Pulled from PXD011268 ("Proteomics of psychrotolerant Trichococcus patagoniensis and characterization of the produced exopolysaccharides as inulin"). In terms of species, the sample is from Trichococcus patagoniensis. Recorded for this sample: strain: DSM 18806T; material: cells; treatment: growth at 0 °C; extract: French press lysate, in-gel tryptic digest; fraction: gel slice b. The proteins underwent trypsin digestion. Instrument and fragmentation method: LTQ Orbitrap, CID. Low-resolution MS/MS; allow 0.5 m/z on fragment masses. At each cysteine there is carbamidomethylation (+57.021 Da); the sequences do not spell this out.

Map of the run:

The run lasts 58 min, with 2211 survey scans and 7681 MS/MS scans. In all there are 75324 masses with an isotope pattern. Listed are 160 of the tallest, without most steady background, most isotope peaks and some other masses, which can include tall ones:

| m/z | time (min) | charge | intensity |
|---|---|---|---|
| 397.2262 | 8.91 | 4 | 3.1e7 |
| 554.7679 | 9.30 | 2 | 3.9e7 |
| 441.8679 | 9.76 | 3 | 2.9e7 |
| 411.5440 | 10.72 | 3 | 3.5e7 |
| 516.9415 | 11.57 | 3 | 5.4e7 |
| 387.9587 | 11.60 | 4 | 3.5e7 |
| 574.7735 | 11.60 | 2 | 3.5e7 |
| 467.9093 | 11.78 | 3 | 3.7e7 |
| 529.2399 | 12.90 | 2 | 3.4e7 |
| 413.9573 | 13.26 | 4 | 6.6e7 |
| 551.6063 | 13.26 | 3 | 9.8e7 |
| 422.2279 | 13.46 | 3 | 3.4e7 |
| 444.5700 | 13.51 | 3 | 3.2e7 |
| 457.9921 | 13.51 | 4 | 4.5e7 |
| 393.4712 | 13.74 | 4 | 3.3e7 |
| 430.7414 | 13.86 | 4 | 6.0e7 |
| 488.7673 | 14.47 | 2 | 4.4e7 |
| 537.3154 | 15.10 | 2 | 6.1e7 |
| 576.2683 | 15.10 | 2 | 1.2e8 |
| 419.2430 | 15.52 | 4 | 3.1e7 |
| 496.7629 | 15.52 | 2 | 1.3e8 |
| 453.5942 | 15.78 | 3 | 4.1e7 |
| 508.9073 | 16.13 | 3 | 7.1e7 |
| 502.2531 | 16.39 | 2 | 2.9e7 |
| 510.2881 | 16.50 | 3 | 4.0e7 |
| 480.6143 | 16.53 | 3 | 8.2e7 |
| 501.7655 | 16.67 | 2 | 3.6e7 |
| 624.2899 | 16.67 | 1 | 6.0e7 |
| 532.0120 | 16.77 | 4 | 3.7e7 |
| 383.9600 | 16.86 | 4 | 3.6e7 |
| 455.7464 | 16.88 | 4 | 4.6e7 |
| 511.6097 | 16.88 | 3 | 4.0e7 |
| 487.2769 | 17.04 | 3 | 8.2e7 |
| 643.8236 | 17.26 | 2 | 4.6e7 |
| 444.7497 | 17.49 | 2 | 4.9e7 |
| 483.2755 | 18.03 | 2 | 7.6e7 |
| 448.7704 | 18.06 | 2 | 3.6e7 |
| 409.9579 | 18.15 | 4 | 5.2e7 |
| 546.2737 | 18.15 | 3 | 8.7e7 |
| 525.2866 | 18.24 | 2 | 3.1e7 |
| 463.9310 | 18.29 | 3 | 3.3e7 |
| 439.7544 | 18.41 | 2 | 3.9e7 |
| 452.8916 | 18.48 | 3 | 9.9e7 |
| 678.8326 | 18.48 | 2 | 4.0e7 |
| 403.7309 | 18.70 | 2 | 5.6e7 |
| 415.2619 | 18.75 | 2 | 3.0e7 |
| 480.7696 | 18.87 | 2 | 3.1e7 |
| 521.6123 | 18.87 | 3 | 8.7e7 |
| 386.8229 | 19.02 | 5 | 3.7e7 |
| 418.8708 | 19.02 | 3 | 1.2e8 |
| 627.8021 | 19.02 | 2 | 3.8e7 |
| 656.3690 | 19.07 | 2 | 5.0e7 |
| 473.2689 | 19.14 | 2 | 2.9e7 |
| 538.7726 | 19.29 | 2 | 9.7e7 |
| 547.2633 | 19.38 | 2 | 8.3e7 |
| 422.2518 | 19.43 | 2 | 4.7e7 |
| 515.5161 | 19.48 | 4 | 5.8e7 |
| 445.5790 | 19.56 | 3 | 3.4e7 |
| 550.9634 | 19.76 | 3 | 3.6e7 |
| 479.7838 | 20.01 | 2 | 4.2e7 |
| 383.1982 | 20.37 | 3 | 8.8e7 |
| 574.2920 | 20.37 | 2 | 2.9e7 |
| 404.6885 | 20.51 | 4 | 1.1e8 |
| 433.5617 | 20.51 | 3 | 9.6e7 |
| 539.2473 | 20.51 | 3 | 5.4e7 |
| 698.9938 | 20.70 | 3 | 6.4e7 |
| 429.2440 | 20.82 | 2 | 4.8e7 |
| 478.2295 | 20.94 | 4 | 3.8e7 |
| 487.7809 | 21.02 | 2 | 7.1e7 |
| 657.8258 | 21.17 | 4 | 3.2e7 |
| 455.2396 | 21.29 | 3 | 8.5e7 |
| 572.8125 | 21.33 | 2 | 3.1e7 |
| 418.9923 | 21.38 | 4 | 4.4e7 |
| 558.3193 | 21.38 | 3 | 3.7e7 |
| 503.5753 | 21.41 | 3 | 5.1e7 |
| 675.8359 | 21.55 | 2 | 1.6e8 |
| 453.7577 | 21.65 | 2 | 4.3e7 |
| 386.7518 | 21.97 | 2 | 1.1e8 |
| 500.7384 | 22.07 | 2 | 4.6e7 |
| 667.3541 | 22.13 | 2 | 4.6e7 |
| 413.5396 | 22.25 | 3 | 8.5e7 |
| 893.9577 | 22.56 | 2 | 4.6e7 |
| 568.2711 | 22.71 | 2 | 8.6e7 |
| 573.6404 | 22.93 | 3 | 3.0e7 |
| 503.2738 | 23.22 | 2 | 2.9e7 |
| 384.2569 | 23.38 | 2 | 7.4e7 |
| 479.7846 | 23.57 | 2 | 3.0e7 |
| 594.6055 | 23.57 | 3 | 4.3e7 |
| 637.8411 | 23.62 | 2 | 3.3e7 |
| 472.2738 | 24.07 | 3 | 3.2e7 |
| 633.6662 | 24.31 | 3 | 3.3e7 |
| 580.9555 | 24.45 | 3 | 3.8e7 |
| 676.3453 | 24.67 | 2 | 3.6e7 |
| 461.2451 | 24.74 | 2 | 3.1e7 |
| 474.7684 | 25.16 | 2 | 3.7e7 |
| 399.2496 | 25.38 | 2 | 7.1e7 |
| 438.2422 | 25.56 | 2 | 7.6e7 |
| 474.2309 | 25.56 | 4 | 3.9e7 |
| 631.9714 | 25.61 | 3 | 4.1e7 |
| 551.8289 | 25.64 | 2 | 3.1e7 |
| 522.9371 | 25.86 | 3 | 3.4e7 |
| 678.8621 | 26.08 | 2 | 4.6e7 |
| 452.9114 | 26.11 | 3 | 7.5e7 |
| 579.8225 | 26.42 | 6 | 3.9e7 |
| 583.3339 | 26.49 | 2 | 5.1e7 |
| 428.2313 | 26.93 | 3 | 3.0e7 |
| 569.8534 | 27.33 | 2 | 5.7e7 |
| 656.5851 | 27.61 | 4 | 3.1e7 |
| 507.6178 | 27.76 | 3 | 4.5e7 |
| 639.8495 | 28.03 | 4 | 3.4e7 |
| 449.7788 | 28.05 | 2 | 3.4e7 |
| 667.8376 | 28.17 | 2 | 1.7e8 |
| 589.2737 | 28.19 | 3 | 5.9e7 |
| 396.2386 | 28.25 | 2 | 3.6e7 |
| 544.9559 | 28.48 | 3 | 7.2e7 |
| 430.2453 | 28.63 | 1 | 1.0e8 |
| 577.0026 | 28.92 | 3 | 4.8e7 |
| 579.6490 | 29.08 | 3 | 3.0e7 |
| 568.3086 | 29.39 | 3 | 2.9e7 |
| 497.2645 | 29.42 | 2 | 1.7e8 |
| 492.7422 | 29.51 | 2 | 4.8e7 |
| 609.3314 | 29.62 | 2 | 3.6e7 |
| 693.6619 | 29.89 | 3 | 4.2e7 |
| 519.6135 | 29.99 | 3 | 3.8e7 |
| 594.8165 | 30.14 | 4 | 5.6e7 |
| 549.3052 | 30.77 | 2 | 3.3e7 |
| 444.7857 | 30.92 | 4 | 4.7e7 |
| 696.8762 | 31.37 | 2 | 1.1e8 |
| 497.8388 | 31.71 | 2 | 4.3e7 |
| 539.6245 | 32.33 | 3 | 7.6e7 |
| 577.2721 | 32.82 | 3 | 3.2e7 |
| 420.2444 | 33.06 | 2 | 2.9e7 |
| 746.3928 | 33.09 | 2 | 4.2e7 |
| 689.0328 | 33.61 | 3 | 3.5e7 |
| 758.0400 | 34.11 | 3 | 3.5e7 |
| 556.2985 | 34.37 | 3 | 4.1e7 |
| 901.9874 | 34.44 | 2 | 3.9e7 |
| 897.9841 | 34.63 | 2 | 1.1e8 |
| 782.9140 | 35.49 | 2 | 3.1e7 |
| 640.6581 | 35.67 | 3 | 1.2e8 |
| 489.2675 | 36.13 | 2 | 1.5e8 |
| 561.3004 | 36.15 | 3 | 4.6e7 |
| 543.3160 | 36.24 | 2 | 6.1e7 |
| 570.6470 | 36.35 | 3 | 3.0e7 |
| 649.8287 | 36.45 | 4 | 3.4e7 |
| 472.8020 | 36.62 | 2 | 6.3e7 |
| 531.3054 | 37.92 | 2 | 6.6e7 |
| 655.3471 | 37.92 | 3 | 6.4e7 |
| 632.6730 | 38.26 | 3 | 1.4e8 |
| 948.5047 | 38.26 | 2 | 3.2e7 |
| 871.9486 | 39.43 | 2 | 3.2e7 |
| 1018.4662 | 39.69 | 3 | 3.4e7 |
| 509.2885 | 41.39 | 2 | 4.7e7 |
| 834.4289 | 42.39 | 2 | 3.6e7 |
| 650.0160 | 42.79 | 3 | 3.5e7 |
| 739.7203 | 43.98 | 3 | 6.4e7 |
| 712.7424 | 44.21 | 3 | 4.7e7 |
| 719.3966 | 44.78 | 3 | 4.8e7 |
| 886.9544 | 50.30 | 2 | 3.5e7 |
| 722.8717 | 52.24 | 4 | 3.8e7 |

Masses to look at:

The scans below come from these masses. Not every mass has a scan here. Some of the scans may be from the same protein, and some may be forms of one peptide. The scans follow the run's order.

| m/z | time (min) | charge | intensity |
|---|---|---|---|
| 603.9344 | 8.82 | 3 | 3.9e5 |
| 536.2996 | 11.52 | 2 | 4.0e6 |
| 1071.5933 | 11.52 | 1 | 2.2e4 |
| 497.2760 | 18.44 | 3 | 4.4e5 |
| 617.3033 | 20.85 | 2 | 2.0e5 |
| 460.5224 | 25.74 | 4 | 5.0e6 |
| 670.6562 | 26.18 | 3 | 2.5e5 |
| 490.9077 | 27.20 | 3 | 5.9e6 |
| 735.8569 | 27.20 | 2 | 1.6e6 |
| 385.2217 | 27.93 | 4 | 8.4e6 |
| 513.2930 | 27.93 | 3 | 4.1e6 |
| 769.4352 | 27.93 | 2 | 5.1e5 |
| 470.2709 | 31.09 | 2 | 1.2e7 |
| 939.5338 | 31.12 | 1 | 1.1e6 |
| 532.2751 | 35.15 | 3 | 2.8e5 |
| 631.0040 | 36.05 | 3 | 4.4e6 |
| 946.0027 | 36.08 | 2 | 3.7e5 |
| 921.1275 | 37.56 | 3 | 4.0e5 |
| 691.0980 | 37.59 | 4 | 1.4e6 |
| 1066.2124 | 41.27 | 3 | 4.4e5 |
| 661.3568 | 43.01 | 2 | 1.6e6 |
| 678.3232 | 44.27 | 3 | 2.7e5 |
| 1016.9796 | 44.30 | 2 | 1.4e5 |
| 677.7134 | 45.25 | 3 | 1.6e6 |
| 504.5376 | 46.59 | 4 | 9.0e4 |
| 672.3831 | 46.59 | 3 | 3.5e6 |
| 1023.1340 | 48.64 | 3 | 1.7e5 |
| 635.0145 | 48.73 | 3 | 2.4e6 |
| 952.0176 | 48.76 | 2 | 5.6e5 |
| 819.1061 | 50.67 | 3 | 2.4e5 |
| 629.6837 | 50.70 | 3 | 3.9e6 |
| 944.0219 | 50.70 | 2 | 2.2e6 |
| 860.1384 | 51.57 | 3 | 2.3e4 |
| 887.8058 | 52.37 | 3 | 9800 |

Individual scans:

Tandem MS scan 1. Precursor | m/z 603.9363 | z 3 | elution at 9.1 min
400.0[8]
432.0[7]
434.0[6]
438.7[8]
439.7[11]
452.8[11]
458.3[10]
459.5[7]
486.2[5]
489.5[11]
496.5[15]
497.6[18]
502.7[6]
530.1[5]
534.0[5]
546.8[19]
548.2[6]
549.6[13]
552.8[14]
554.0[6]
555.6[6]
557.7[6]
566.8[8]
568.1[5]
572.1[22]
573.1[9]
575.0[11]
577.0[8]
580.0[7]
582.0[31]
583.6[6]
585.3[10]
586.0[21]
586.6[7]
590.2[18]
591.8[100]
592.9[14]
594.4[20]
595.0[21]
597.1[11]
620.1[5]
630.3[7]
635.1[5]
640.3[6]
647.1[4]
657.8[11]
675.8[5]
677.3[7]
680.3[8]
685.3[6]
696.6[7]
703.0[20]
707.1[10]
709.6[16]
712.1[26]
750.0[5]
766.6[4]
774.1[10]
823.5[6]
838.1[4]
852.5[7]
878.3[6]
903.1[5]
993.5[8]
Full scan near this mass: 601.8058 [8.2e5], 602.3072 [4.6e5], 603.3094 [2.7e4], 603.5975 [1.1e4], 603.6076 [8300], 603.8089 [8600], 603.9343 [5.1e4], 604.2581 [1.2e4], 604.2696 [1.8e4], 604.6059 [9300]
Marked peaks: 458.3 -> y4+, 630.3 -> y6+, 712.1 -> b13++, 582.0 -> b10-H2O++
Sequence: NYNDNYGHDSGDAVLR
ID confidence: more likely than not, 70%
Not ruled out: something else (less likely, 30%)
From: Diguanylate cyclase (C8U37_10294, A0A2T5IQ96), if the peptide is right

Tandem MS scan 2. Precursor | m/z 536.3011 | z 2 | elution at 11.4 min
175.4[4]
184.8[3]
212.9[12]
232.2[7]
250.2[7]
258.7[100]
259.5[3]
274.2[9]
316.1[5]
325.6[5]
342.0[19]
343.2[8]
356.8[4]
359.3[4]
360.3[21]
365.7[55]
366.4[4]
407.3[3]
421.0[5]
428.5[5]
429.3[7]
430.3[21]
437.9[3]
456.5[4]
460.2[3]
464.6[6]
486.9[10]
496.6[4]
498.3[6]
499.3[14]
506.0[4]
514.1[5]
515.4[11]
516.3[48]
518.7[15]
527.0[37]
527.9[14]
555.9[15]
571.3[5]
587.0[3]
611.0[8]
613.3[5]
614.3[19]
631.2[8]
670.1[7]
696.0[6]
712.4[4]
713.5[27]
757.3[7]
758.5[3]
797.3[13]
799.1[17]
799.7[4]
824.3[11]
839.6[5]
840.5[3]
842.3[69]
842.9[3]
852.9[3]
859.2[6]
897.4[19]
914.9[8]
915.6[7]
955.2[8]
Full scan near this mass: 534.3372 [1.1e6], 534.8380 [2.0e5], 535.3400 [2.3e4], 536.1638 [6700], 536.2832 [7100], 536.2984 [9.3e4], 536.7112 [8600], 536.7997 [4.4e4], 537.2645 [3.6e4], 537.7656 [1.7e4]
Marked peaks: 232.2 -> y2+, 360.3 -> y3+, 516.3 -> y4+, 258.7 -> y4++, 631.2 -> y5+, 365.7 -> y6++, 859.2 -> y7+, 430.3 -> y7++, 486.9 -> y8++, 212.9 -> b2+, 342.0 -> b3+, 897.4 -> b8+, 499.3 -> y4-NH3+, 613.3 -> y5-H2O+, 614.3 -> y5-NH3+, 842.3 -> y7-NH3+, 527.0 -> precursor-H2O++
Sequence: VIEVDRQGR
ID confidence: almost certain, 99%
From: Polyribonucleotide nucleotidyltransferase (pnp, A0A2T5IRH4)

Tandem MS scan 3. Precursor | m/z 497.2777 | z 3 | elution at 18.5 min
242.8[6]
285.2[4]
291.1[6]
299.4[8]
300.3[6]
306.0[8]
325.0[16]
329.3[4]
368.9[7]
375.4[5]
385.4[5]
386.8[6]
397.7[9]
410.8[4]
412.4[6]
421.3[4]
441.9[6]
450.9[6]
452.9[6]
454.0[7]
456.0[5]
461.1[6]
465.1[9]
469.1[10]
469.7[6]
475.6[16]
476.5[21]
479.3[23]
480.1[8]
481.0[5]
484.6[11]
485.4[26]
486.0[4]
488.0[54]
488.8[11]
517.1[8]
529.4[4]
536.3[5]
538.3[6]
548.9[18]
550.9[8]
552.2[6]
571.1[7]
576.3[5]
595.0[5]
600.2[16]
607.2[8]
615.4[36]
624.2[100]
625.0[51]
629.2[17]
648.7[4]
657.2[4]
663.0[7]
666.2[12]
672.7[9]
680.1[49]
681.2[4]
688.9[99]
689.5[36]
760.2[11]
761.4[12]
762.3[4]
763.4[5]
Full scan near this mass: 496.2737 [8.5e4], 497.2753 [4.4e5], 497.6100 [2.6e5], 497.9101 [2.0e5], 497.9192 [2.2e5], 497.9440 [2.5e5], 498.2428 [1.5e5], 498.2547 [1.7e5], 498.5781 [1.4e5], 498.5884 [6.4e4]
Marked peaks: 600.2 -> y5+, 421.3 -> y7++, 624.2 -> y10++, 688.9 -> y11++, 672.7 -> b11++, 476.5 -> y8-H2O++
Sequence: IEM[+15.9949]MQIKPDKIK
ID confidence: more likely than not, 75%
Not ruled out: IEMM[+15.9949]QIKPDKIK (less likely, 25%)
The doubt is over which residue is modified.
From: Polyribonucleotide nucleotidyltransferase (pnp, A0A2T5IRH4)

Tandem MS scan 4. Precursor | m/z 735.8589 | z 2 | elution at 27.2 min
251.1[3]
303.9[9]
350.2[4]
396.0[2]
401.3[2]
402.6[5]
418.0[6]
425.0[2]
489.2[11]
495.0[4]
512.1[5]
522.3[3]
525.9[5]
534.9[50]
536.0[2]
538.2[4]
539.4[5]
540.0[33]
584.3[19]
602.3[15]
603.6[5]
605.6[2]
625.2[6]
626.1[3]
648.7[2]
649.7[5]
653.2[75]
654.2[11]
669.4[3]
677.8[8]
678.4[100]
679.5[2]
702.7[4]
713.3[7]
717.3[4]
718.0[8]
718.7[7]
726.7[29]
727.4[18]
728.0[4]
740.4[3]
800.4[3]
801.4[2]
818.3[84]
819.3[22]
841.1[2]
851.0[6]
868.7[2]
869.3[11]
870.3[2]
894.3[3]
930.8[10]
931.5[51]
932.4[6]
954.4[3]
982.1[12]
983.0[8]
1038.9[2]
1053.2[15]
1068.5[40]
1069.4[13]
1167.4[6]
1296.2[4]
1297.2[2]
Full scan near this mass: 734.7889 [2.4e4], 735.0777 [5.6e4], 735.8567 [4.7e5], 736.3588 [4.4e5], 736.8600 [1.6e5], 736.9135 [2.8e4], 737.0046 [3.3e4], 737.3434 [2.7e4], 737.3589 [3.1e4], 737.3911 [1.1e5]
Marked peaks: 418.0 -> y3+, 489.2 -> y4+, 602.3 -> y5+, 818.3 -> y7+, 931.5 -> y8+, 1068.5 -> y9+, 534.9 -> y9++, 649.7 -> y11++, 678.4 -> y12++, 540.0 -> b5+, 653.2 -> b6+, 740.4 -> b7+, 869.3 -> b8+, 982.1 -> b9+, 1053.2 -> b10+, 713.3 -> y6-H2O+, 800.4 -> y7-H2O+, 522.3 -> b5-H2O+, 512.1 -> a5+, 625.2 -> a6+, 954.4 -> a9+, 303.9 -> b3+ or y2+, 726.7 -> precursor-H2O++, 654.2 -> b6+ 13C, 819.3 -> y7+ 13C, 870.3 -> b8+ 13C, 932.4 -> y8+ 13C, 983.0 -> b9+ 13C, 1069.4 -> y9+ 13C
Sequence: DGMVHISELANER
ID confidence: almost certain, 99%
From: Polyribonucleotide nucleotidyltransferase (pnp, A0A2T5IRH4)

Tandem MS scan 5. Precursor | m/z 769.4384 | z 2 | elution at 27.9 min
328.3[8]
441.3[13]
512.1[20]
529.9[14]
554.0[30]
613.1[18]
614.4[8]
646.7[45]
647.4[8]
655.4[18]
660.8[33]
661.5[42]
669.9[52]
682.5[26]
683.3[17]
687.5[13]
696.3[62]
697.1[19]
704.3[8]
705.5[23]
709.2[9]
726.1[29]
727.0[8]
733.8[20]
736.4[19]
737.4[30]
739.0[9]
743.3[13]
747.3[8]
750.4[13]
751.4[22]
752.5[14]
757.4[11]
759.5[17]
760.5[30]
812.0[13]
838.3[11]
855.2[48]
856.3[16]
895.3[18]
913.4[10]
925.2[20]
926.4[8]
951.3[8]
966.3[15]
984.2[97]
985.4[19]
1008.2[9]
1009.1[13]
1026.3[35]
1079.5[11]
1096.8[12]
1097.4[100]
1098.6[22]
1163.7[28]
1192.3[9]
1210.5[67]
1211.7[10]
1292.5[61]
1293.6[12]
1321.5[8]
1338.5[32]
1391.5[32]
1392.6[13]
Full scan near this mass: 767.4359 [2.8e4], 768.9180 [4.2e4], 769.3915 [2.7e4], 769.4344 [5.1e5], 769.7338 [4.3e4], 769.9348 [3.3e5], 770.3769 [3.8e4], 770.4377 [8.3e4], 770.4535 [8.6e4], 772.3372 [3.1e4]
Marked peaks: 512.1 -> y4+, 613.1 -> y5+, 726.1 -> y6+, 855.2 -> y7+, 984.2 -> y8+, 1097.4 -> y9+, 1210.5 -> y10+, 1338.5 -> y11+, 669.9 -> y11++, 733.8 -> y12++, 554.0 -> b5+, 925.2 -> b8+, 1026.3 -> b9+, 1292.5 -> b11+, 646.7 -> b11++, 1391.5 -> b12+, 696.3 -> b12++, 709.2 -> y6-NH3+, 966.3 -> y8-H2O+, 1321.5 -> y11-NH3+, 727.0 -> y6+ 13C, 856.3 -> y7+ 13C, 926.4 -> b8+ 13C, 985.4 -> y8+ 13C, 1098.6 -> y9+ 13C, 1211.7 -> y10+ 13C, 1293.6 -> b11+ 13C, 1392.6 -> b12+ 13C
Sequence: AKQIIEELTHEVK
ID confidence: almost certain, 99%
From: Polyribonucleotide nucleotidyltransferase (pnp, A0A2T5IRH4)

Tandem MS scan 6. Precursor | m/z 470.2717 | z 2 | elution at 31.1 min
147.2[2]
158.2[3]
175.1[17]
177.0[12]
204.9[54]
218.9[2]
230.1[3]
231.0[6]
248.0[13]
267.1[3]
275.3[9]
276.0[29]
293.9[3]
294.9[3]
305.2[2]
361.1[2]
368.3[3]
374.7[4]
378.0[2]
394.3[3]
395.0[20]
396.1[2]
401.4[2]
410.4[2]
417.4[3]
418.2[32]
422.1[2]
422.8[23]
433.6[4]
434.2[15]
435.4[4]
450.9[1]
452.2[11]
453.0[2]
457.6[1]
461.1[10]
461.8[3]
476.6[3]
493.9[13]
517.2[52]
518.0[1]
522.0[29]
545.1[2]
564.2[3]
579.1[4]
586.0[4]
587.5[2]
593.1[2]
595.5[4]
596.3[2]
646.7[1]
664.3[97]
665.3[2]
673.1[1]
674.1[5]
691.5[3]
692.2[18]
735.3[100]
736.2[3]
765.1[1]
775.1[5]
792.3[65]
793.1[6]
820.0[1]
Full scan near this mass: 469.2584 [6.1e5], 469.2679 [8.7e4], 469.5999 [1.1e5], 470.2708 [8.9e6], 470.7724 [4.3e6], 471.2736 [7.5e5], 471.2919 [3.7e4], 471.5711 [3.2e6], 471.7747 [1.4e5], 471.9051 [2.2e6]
Marked peaks: 361.1 -> y3+, 418.2 -> y4+, 517.2 -> y5+, 664.3 -> y6+, 735.3 -> y7+, 368.3 -> y7++, 792.3 -> y8+, 204.9 -> b2+, 276.0 -> b3+, 522.0 -> b5+, 579.1 -> b6+, 692.2 -> b7+, 230.1 -> y2-H2O+, 231.0 -> y2-NH3+, 674.1 -> b7-H2O+, 177.0 -> a2+, 395.0 -> a4+, 248.0 -> y2+ or a3+, 461.1 -> precursor-H2O++, 665.3 -> y6+ 13C, 736.2 -> y7+ 13C
Sequence: FGAFVGITK
ID confidence: almost certain, 99%
From: Polyribonucleotide nucleotidyltransferase (pnp, A0A2T5IRH4)

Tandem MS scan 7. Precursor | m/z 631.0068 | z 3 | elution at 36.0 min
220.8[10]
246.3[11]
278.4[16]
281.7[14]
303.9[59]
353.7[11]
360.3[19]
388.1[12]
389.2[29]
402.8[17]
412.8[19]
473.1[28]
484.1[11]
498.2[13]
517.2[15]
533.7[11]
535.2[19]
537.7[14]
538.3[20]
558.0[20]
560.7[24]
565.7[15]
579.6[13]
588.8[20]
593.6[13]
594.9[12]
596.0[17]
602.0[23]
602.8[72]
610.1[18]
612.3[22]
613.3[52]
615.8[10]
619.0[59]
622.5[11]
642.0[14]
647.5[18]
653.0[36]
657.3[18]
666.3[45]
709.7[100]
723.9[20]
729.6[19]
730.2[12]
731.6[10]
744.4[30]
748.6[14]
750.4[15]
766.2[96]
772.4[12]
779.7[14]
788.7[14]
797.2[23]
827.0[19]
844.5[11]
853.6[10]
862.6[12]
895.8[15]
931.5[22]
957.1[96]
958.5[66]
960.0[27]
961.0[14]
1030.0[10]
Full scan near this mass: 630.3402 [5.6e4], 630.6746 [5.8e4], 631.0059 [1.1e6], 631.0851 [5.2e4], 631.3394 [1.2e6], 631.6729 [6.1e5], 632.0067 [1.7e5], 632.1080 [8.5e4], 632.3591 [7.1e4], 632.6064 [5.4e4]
Marked peaks: 246.3 -> y2+, 360.3 -> y3+, 844.5 -> y7+, 602.0 -> y10++, 666.3 -> y11++, 588.8 -> b10++, 709.7 -> b12++, 766.2 -> b13++, 473.1 -> y4+ or y8++
Sequence: GYQLVQEKTEELLNAR
ID confidence: almost certain, 99%
From: Glycogen synthase (glgA, A0A2T5IN53)

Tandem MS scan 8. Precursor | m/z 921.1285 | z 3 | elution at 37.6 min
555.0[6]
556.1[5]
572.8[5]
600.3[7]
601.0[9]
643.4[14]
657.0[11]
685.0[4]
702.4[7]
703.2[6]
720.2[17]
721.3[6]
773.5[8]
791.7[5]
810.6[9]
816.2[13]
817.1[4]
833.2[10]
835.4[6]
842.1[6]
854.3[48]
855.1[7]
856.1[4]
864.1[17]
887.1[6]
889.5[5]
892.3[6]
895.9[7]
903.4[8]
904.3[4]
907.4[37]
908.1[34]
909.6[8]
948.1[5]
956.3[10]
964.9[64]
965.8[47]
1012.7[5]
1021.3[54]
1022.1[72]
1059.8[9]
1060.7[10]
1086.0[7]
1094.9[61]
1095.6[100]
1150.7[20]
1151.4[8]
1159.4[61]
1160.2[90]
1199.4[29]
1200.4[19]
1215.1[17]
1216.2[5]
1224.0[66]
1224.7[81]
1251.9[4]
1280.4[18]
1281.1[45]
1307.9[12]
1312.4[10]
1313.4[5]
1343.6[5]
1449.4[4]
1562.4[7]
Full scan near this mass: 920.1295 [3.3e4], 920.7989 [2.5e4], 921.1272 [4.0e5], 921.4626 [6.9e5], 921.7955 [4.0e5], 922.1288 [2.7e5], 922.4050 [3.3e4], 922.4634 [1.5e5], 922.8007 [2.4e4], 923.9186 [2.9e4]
Marked peaks: 643.4 -> y5+, 887.1 -> y7+, 1199.4 -> y10+, 600.3 -> y10++, 1312.4 -> y11+, 657.0 -> y11++, 791.7 -> y14++, 835.4 -> y15++, 864.1 -> y16++, 907.4 -> y17++, 964.9 -> y18++, 1021.3 -> y19++, 1094.9 -> y20++, 1159.4 -> y21++, 1224.0 -> y22++, 1281.1 -> y23++, 854.3 -> y23+++, 720.2 -> b6+, 833.2 -> b7+, 1059.8 -> b20++, 1307.9 -> b24++, 1086.0 -> y20-H2O++, 1150.7 -> y21-H2O++, 1215.1 -> y22-H2O++, 773.5 -> y21+++ or b15-NH3++, 721.3 -> b6+ 13C, 1200.4 -> y10+ 13C, 1313.4 -> y11+ 13C
Sequence: SNLEEFIDSGSAAKLPSKEDYYGLK
ID confidence: almost certain, 99%
From: PTS system IIA component (Glc family) /PTS system IIB component (Glc family) /PTS system IIC component (Glc family) (C8U37_11112, A0A2T5IJD2)

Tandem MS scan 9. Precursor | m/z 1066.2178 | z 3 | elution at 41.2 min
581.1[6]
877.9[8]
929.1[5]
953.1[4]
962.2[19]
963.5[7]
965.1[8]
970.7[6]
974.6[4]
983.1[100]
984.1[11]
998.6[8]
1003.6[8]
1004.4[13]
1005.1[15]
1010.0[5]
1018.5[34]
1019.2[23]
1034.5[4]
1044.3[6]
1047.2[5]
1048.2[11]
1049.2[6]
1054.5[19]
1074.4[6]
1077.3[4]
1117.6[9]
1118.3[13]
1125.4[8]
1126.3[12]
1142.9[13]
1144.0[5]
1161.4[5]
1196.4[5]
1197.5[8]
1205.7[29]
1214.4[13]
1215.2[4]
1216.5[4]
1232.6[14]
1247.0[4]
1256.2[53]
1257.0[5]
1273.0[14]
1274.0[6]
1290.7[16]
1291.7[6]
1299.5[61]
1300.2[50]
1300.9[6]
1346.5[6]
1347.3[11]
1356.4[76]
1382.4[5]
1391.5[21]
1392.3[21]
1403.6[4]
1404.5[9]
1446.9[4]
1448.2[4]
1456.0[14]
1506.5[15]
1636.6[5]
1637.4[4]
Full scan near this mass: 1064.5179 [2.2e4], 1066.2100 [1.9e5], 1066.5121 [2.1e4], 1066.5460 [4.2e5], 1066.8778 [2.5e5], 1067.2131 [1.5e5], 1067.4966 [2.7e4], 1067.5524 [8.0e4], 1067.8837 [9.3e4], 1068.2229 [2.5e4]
Marked peaks: 962.2 -> y9+, 1077.3 -> y10+, 877.9 -> y16++, 983.1 -> y18++, 1018.5 -> y19++, 1125.4 -> y21++, 1205.7 -> y22++, 1256.2 -> y23++, 1299.5 -> y24++, 1356.4 -> y25++, 1391.5 -> y26++, 1456.0 -> y27++, 1506.5 -> y28++, 1047.2 -> y29+++, 1048.2 -> b10+, 1161.4 -> b11+, 1232.6 -> b12+, 1118.3 -> b21++, 1346.5 -> b26++, 1404.5 -> b27++, 1196.4 -> y22-H2O++, 1247.0 -> y23-H2O++, 1290.7 -> y24-H2O++, 1214.4 -> b12-H2O+, 1004.4 -> b19++ or y28+++, 1049.2 -> b10+ 13C, 1215.2 -> b12-H2O+ 13C
Sequence: GQTQALSTCTLAPLGEHQIIDGLGMVDSKR
ID confidence: almost certain, 99%
From: Polyribonucleotide nucleotidyltransferase (pnp, A0A2T5IRH4)

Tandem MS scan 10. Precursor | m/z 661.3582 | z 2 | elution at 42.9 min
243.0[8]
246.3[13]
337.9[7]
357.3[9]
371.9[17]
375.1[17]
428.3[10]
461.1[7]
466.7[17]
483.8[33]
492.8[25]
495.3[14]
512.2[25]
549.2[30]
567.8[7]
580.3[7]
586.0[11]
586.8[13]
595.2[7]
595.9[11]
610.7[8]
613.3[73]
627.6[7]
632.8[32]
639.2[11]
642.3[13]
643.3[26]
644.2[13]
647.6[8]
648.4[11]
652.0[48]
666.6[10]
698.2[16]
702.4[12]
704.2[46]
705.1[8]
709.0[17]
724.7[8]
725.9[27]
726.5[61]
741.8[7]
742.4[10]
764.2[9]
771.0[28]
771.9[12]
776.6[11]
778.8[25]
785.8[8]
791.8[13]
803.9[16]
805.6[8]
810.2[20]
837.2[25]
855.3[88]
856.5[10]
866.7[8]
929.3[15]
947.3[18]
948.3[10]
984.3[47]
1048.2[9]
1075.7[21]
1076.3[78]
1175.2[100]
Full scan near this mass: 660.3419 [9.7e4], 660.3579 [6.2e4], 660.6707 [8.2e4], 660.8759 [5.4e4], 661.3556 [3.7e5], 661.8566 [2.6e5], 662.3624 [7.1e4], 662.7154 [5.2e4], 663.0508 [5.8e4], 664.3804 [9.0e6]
Against scan 5, this peptide measures about 216.16 Da lighter. Recurring here: scan 5's y4+, y5+, y6+, y7+ and y8+. Moved by the same mass: that scan's b5+ to 337.9 (b3+ here), b8+ to 709.0 (b6+ here), b9+ to 810.2 (b7+ here), b11+ to 1076.3 (b9+ here), b12+ to 1175.2 (b10+ here).
Marked peaks: 375.1 -> y3+, 512.2 -> y4+, 613.3 -> y5+, 726.5 -> y6+, 855.3 -> y7+, 428.3 -> y7++, 984.3 -> y8+, 492.8 -> y8++, 549.2 -> y9++, 337.9 -> b3+, 595.9 -> b5+, 709.0 -> b6+, 810.2 -> b7+, 947.3 -> b8+, 1076.3 -> b9+, 1175.2 -> b10+, 595.2 -> y5-H2O+, 837.2 -> y7-H2O+, 929.3 -> b8-H2O+, 652.0 -> precursor-H2O++, 856.5 -> y7+ 13C, 948.3 -> b8+ 13C
Sequence: [-17.0265]-QIIEELTHEVK
ID confidence: almost certain, 99%
From: Polyribonucleotide nucleotidyltransferase (pnp, A0A2T5IRH4)

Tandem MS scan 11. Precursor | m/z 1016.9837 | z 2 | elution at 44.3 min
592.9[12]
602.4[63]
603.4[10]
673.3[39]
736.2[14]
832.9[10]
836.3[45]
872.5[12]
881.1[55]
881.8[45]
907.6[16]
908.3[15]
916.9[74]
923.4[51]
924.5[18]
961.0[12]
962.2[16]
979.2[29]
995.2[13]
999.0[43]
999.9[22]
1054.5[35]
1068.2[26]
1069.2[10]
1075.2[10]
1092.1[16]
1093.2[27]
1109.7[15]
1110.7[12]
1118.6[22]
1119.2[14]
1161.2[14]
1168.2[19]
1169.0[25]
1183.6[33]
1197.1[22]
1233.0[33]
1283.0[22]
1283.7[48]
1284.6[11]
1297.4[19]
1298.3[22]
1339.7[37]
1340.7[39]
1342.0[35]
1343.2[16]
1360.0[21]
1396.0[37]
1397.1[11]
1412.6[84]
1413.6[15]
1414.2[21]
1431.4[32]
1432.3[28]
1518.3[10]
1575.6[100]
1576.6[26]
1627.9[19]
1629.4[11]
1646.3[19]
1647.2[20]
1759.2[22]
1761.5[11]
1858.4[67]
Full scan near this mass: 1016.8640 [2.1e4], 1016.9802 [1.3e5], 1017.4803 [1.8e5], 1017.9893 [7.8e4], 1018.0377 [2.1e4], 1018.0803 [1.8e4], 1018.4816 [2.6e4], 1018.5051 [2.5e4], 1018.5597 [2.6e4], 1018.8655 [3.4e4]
Marked peaks: 602.4 -> y5+, 673.3 -> y6+, 836.3 -> y7+, 923.4 -> y8+, 1054.5 -> y9+, 1183.6 -> y10+, 1297.4 -> y11+, 1412.6 -> y12+, 1575.6 -> y13+, 1761.5 -> y14+, 881.8 -> y14++, 916.9 -> y15++, 736.2 -> b6+, 979.2 -> b8+, 1431.4 -> b12+, 962.2 -> b8-NH3+, 603.4 -> y5+ 13C, 924.5 -> y8+ 13C, 1413.6 -> y12+ 13C, 1432.3 -> b12+ 13C, 1576.6 -> y13+ 13C
Sequence: TVAWYDNEMSYASQLVR
ID confidence: almost certain, 99%
From: Glyceraldehyde-3-phosphate dehydrogenase (C8U37_105161, A0A2T5IN64)

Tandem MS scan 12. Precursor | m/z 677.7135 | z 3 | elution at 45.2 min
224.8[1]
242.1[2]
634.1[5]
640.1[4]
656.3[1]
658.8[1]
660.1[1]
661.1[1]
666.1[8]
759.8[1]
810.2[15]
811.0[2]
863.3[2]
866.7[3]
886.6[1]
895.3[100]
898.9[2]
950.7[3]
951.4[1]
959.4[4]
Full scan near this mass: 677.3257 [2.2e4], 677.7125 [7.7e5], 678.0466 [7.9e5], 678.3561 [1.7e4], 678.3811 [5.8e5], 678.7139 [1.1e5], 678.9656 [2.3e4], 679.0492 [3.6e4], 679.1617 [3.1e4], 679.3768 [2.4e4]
Marked peaks: 810.2 -> y14++, 895.3 -> y16++, 959.4 -> y17++, 640.1 -> y17+++, 950.7 -> y17-H2O++, 634.1 -> y17-H2O+++
Sequence: IQGITEQILTEALM[+15.9949]QAKK
ID confidence: highly likely, 90%
From: Polyribonucleotide nucleotidyltransferase (pnp, A0A2T5IRH4)

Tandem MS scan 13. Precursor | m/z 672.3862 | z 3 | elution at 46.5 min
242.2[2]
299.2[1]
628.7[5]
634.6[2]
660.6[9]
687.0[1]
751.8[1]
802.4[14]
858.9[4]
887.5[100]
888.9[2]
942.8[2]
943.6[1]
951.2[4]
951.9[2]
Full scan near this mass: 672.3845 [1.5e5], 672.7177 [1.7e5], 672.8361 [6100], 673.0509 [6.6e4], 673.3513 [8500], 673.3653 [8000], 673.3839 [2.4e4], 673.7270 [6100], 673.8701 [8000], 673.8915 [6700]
Marked peaks: 802.4 -> y14++, 858.9 -> y15++, 887.5 -> y16++, 951.9 -> y17++, 242.2 -> b2+, 299.2 -> b3+, 942.8 -> y17-H2O++
Sequence: IQGITEQILTEALMQAKK
ID confidence: highly likely, 90%
From: Polyribonucleotide nucleotidyltransferase (pnp, A0A2T5IRH4)

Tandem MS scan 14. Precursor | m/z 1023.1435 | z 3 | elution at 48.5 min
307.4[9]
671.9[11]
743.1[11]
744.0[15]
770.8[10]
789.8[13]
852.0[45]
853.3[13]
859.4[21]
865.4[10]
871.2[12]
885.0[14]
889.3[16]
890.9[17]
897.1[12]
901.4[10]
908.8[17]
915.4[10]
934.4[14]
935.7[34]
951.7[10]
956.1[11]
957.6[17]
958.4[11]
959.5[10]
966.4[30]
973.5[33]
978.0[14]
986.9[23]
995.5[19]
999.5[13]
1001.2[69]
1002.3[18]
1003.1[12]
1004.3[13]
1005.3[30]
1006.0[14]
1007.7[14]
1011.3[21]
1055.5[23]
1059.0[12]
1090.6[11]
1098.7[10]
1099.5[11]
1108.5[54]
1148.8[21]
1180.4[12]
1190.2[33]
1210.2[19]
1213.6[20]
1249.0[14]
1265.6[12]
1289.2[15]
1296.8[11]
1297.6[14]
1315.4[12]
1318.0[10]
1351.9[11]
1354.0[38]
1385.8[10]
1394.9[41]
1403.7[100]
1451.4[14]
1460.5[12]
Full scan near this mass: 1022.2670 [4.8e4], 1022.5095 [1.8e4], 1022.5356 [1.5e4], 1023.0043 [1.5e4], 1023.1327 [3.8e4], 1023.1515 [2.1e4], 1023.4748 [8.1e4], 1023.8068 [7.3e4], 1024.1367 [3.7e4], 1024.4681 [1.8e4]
Marked peaks: 951.7 -> y8+, 1006.0 -> y17++, 871.2 -> b8+, 1001.2 -> b17++, 1059.0 -> b18++, 1108.5 -> b19++, 1190.2 -> b20++, 1354.0 -> b23++, 1403.7 -> b24++, 853.3 -> b8-H2O+, 1394.9 -> b24-H2O++, 1099.5 -> y18++ or b19-H2O++, 1297.6 -> b22++ or b11-NH3+
Sequence: EAM[+15.9949]SSDFSWKEPAKDYLDVYQSLVNE
ID confidence: highly likely, 90%
From: Glycogen synthase (glgA, A0A2T5IN53)

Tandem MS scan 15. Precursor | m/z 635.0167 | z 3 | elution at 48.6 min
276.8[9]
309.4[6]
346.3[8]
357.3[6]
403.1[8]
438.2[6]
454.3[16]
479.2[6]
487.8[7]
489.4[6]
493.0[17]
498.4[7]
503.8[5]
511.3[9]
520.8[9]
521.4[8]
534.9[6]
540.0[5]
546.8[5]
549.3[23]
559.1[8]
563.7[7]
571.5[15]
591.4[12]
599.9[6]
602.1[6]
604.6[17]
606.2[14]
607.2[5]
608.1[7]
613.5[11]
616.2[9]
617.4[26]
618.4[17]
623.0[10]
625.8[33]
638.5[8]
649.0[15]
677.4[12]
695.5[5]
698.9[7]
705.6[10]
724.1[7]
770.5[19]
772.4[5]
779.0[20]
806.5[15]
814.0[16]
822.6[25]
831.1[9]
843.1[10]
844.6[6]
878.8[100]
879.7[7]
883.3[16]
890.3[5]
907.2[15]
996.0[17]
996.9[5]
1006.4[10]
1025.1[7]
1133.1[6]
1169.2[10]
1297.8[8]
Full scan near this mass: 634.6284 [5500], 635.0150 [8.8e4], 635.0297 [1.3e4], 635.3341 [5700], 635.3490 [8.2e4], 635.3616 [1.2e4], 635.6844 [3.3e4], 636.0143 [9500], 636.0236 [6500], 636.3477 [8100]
Marked peaks: 346.3 -> y3+, 493.0 -> y4+, 606.2 -> y5+, 677.4 -> y6+, 806.5 -> y7+, 907.2 -> y8+, 454.3 -> y8++, 883.3 -> b8+, 549.3 -> b10++, 1297.8 -> b12+, 878.8 -> b16++, 770.5 -> b7+ or b14-H2O++, 607.2 -> y5+ 13C
Sequence: IQGITEQILTEALM[+15.9949]QAK
ID confidence: almost certain, 99%
From: Polyribonucleotide nucleotidyltransferase (pnp, A0A2T5IRH4)

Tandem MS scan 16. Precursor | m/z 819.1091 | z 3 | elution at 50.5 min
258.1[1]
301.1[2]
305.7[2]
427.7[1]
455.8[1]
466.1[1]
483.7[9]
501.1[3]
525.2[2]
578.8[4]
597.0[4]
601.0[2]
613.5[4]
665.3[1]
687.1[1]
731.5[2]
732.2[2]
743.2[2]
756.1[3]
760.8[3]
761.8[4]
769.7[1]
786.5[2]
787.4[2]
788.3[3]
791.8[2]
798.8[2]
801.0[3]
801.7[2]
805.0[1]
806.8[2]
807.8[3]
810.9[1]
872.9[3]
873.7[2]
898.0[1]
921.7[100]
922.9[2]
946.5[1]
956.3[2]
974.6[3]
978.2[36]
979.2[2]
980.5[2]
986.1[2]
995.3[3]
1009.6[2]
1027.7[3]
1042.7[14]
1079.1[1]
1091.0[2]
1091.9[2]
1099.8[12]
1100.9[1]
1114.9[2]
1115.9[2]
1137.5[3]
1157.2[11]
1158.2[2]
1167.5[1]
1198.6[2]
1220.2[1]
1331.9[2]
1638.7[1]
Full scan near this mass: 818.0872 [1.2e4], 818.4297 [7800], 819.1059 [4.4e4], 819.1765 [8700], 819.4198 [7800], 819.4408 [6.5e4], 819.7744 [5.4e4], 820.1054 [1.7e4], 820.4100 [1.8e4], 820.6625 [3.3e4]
Marked peaks: 731.5 -> y13++, 788.3 -> y14++, 872.9 -> y16++, 921.7 -> y17++, 978.2 -> y18++, 1042.7 -> y19++, 1099.8 -> y20++, 1157.2 -> y21++, 501.1 -> b5+, 613.5 -> y11-H2O++
Sequence: AADNEIPAVIAFELNDGRIITGR
ID confidence: highly likely, 90%
From: Uncharacterized protein (UPF0371 family) (C8U37_1271, A0A2T5I9Z1)

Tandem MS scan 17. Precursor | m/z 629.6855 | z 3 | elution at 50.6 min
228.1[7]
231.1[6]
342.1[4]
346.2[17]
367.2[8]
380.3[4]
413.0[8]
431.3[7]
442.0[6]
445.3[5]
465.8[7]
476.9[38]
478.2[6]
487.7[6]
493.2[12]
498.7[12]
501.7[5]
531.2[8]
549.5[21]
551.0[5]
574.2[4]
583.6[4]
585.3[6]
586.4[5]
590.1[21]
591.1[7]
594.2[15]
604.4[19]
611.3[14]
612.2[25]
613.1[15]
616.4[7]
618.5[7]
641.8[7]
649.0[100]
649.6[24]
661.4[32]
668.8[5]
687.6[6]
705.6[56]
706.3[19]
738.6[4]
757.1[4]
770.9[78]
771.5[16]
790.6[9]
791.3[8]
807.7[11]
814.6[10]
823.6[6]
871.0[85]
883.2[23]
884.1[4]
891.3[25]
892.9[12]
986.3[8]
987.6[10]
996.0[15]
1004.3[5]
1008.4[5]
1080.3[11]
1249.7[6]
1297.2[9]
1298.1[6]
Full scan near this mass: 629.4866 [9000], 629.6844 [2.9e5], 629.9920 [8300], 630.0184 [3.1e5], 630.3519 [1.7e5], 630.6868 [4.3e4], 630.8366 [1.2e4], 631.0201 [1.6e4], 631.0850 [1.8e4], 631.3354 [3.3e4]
Against scan 15, this peptide measures about 15.99 Da lighter. The peaks in common include that scan's b8+, b10++ and y3+. Moved by the same mass, divided by the ion's charge: that scan's b16++ to 871.0, y4+ to 476.9, y5+ to 590.1, y6+ to 661.4, y8+ to 891.3.
Marked peaks: 346.2 -> y3+, 476.9 -> y4+, 590.1 -> y5+, 661.4 -> y6+, 891.3 -> y8+, 1004.3 -> y9+, 823.6 -> y15++, 883.2 -> b8+, 442.0 -> b8++, 498.7 -> b9++, 549.5 -> b10++, 649.0 -> b12++, 705.6 -> b13++, 770.9 -> b14++, 871.0 -> b16++, 986.3 -> y9-H2O+, 591.1 -> y5+ 13C, 884.1 -> b8+ 13C
Sequence: IQGITEQILTEALMQAK
ID confidence: almost certain, 99%
From: Polyribonucleotide nucleotidyltransferase (pnp, A0A2T5IRH4)

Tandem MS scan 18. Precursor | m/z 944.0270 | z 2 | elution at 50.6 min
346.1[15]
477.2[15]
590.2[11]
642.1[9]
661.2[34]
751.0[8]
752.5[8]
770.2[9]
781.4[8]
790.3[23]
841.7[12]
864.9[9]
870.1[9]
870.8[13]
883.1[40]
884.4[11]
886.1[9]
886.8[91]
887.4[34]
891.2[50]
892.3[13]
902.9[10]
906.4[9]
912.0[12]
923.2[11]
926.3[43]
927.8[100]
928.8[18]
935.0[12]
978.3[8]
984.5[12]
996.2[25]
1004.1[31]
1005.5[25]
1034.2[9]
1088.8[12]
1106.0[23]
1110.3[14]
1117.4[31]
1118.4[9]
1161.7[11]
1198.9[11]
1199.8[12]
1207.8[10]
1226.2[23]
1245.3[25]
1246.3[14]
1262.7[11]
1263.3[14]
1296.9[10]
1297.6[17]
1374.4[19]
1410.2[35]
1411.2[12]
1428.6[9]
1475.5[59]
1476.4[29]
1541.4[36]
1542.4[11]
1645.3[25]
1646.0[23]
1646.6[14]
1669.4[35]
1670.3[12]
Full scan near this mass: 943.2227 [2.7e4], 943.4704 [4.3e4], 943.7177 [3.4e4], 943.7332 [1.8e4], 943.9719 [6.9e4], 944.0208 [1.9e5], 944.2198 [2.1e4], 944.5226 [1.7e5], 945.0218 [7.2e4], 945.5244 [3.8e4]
The same neutral mass as scan 17, at another charge and at about the same time. Shared peaks include that scan's b8+, y3+, y4+, y5+, y6+, y8+ and y9+.
Marked peaks: 346.1 -> y3+, 477.2 -> y4+, 590.2 -> y5+, 661.2 -> y6+, 790.3 -> y7+, 891.2 -> y8+, 1004.1 -> y9+, 1117.4 -> y10+, 1245.3 -> y11+, 1374.4 -> y12+, 1475.5 -> y13+, 887.4 -> y16++, 642.1 -> b6+, 770.2 -> b7+, 883.1 -> b8+, 996.2 -> b9+, 1297.6 -> b12+, 1541.4 -> b14+, 1669.4 -> b15+, 978.3 -> b9-H2O+, 935.0 -> precursor-H2O++, 892.3 -> y8+ 13C, 1118.4 -> y10+ 13C, 1246.3 -> y11+ 13C, 1476.4 -> y13+ 13C, 1542.4 -> b14+ 13C, 1670.3 -> b15+ 13C
Sequence: IQGITEQILTEALMQAK
ID confidence: almost certain, 99%
From: Polyribonucleotide nucleotidyltransferase (pnp, A0A2T5IRH4)

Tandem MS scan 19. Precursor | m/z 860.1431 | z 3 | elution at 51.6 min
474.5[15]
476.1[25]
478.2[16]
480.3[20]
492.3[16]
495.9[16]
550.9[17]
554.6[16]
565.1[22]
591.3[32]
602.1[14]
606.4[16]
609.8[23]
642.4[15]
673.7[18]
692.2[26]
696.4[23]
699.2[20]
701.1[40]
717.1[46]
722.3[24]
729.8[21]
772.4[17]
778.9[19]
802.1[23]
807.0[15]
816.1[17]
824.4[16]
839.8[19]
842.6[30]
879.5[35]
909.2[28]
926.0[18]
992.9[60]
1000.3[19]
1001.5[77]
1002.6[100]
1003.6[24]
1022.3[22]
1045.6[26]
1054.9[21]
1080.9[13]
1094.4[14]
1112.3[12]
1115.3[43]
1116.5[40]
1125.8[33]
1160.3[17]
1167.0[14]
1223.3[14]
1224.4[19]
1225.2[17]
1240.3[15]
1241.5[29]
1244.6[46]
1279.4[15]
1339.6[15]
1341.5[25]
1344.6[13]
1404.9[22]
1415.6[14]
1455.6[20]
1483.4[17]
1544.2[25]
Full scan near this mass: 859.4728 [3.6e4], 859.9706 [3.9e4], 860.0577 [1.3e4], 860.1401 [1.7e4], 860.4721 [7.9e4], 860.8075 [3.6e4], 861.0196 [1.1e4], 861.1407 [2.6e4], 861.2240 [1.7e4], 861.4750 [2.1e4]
Marked peaks: no assignments
Sequence: no peptide assigned

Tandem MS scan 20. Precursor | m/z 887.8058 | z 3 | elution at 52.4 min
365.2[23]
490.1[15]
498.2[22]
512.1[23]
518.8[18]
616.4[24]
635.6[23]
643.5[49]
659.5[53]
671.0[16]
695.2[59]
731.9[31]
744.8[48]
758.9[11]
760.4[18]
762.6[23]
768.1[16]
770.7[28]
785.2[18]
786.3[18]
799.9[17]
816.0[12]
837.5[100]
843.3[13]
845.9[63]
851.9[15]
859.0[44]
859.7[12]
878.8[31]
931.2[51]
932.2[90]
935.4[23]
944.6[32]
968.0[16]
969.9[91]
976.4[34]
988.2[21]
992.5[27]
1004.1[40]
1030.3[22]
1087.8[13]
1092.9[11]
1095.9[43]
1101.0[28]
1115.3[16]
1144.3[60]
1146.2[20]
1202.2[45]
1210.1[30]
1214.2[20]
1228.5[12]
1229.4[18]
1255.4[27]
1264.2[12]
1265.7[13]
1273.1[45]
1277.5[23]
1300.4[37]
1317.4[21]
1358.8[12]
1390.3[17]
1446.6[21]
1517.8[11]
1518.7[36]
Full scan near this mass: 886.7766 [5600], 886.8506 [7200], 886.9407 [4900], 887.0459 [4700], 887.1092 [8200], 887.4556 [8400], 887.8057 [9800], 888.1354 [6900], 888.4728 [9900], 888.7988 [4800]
Marked peaks: 935.4 -> y8+, 695.2 -> y12++, 837.5 -> y15++, 931.2 -> y17++, 988.2 -> y18++, 1144.3 -> y21++, 1265.7 -> y23++, 799.9 -> b15++, 1092.9 -> b20++, 659.5 -> y11++ or y18+++
Sequence: MEILAELTSTIAAPREELSQYAPK
ID confidence: highly likely, 90%
From: Polyribonucleotide nucleotidyltransferase (pnp, A0A2T5IRH4)

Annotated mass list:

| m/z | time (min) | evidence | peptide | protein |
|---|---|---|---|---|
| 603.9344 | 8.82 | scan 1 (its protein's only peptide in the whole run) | NYNDNYGHDSGDAVLR (uncertain) | Diguanylate cyclase (A0A2T5IQ96), if the peptide is right (rests on one peptide) |
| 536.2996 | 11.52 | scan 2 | VIEVDRQGR | pnp |
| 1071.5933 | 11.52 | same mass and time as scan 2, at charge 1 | VIEVDRQGR | pnp |
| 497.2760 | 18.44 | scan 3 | IEM[+15.9949]MQIKPDKIK (site uncertain) | pnp |
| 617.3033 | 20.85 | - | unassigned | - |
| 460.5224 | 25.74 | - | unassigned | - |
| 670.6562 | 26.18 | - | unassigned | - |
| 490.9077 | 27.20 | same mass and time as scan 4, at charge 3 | DGMVHISELANER | pnp |
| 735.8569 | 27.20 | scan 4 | DGMVHISELANER | pnp |
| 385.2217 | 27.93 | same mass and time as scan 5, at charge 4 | AKQIIEELTHEVK | pnp |
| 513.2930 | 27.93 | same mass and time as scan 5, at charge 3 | AKQIIEELTHEVK | pnp |
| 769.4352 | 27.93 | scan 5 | AKQIIEELTHEVK | pnp |
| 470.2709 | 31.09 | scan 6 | FGAFVGITK | pnp |
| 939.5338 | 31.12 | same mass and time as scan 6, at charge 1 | FGAFVGITK | pnp |
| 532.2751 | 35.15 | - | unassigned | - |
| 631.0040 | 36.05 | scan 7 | GYQLVQEKTEELLNAR | glgA |
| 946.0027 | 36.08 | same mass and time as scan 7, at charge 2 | GYQLVQEKTEELLNAR | glgA |
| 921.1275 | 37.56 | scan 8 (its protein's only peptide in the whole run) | SNLEEFIDSGSAAKLPSKEDYYGLK | PTS system IIA component (Glc family) /PTS system IIB component (Glc family) /PTS system IIC component (Glc family) (A0A2T5IJD2) (rests on one peptide) |
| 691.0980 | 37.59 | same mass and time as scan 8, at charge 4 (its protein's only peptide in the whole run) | SNLEEFIDSGSAAKLPSKEDYYGLK | PTS system IIA component (Glc family) /PTS system IIB component (Glc family) /PTS system IIC component (Glc family) (A0A2T5IJD2) (rests on one peptide) |
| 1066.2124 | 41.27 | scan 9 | GQTQALSTCTLAPLGEHQIIDGLGMVDSKR | pnp |
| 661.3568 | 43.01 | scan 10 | [-17.0265]-QIIEELTHEVK | pnp |
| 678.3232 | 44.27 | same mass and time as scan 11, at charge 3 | TVAWYDNEMSYASQLVR | Glyceraldehyde-3-phosphate dehydrogenase (A0A2T5IN64) |
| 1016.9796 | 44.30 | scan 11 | TVAWYDNEMSYASQLVR | Glyceraldehyde-3-phosphate dehydrogenase (A0A2T5IN64) |
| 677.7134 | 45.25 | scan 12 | IQGITEQILTEALM[+15.9949]QAKK | pnp |
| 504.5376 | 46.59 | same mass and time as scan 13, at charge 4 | IQGITEQILTEALMQAKK | pnp |
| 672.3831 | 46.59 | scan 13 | IQGITEQILTEALMQAKK | pnp |
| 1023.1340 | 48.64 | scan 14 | EAM[+15.9949]SSDFSWKEPAKDYLDVYQSLVNE | glgA |
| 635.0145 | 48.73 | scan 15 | IQGITEQILTEALM[+15.9949]QAK | pnp |
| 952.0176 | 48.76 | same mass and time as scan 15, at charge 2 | IQGITEQILTEALM[+15.9949]QAK | pnp |
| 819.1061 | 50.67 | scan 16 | AADNEIPAVIAFELNDGRIITGR | Uncharacterized protein (UPF0371 family) (A0A2T5I9Z1) |
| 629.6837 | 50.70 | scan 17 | IQGITEQILTEALMQAK | pnp |
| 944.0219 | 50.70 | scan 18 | IQGITEQILTEALMQAK | pnp |
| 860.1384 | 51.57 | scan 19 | unassigned | - |
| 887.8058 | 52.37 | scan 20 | MEILAELTSTIAAPREELSQYAPK | pnp |

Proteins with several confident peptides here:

- Scans 2, 3, 4, 5, 6, 9, 10, 12, 13, 15, 17, 18 and 20: 10 peptides of Polyribonucleotide nucleotidyltransferase (pnp, A0A2T5IRH4). These scans cover residues 350-379, 515-532, 535-570, 612-624, 639-647, 650-662 and 680-688 of its 702 residues.
- Scans 7 and 14: 2 peptides of Glycogen synthase (glgA, A0A2T5IN53). These scans cover residues 307-322 and 454-479 of its 479 residues.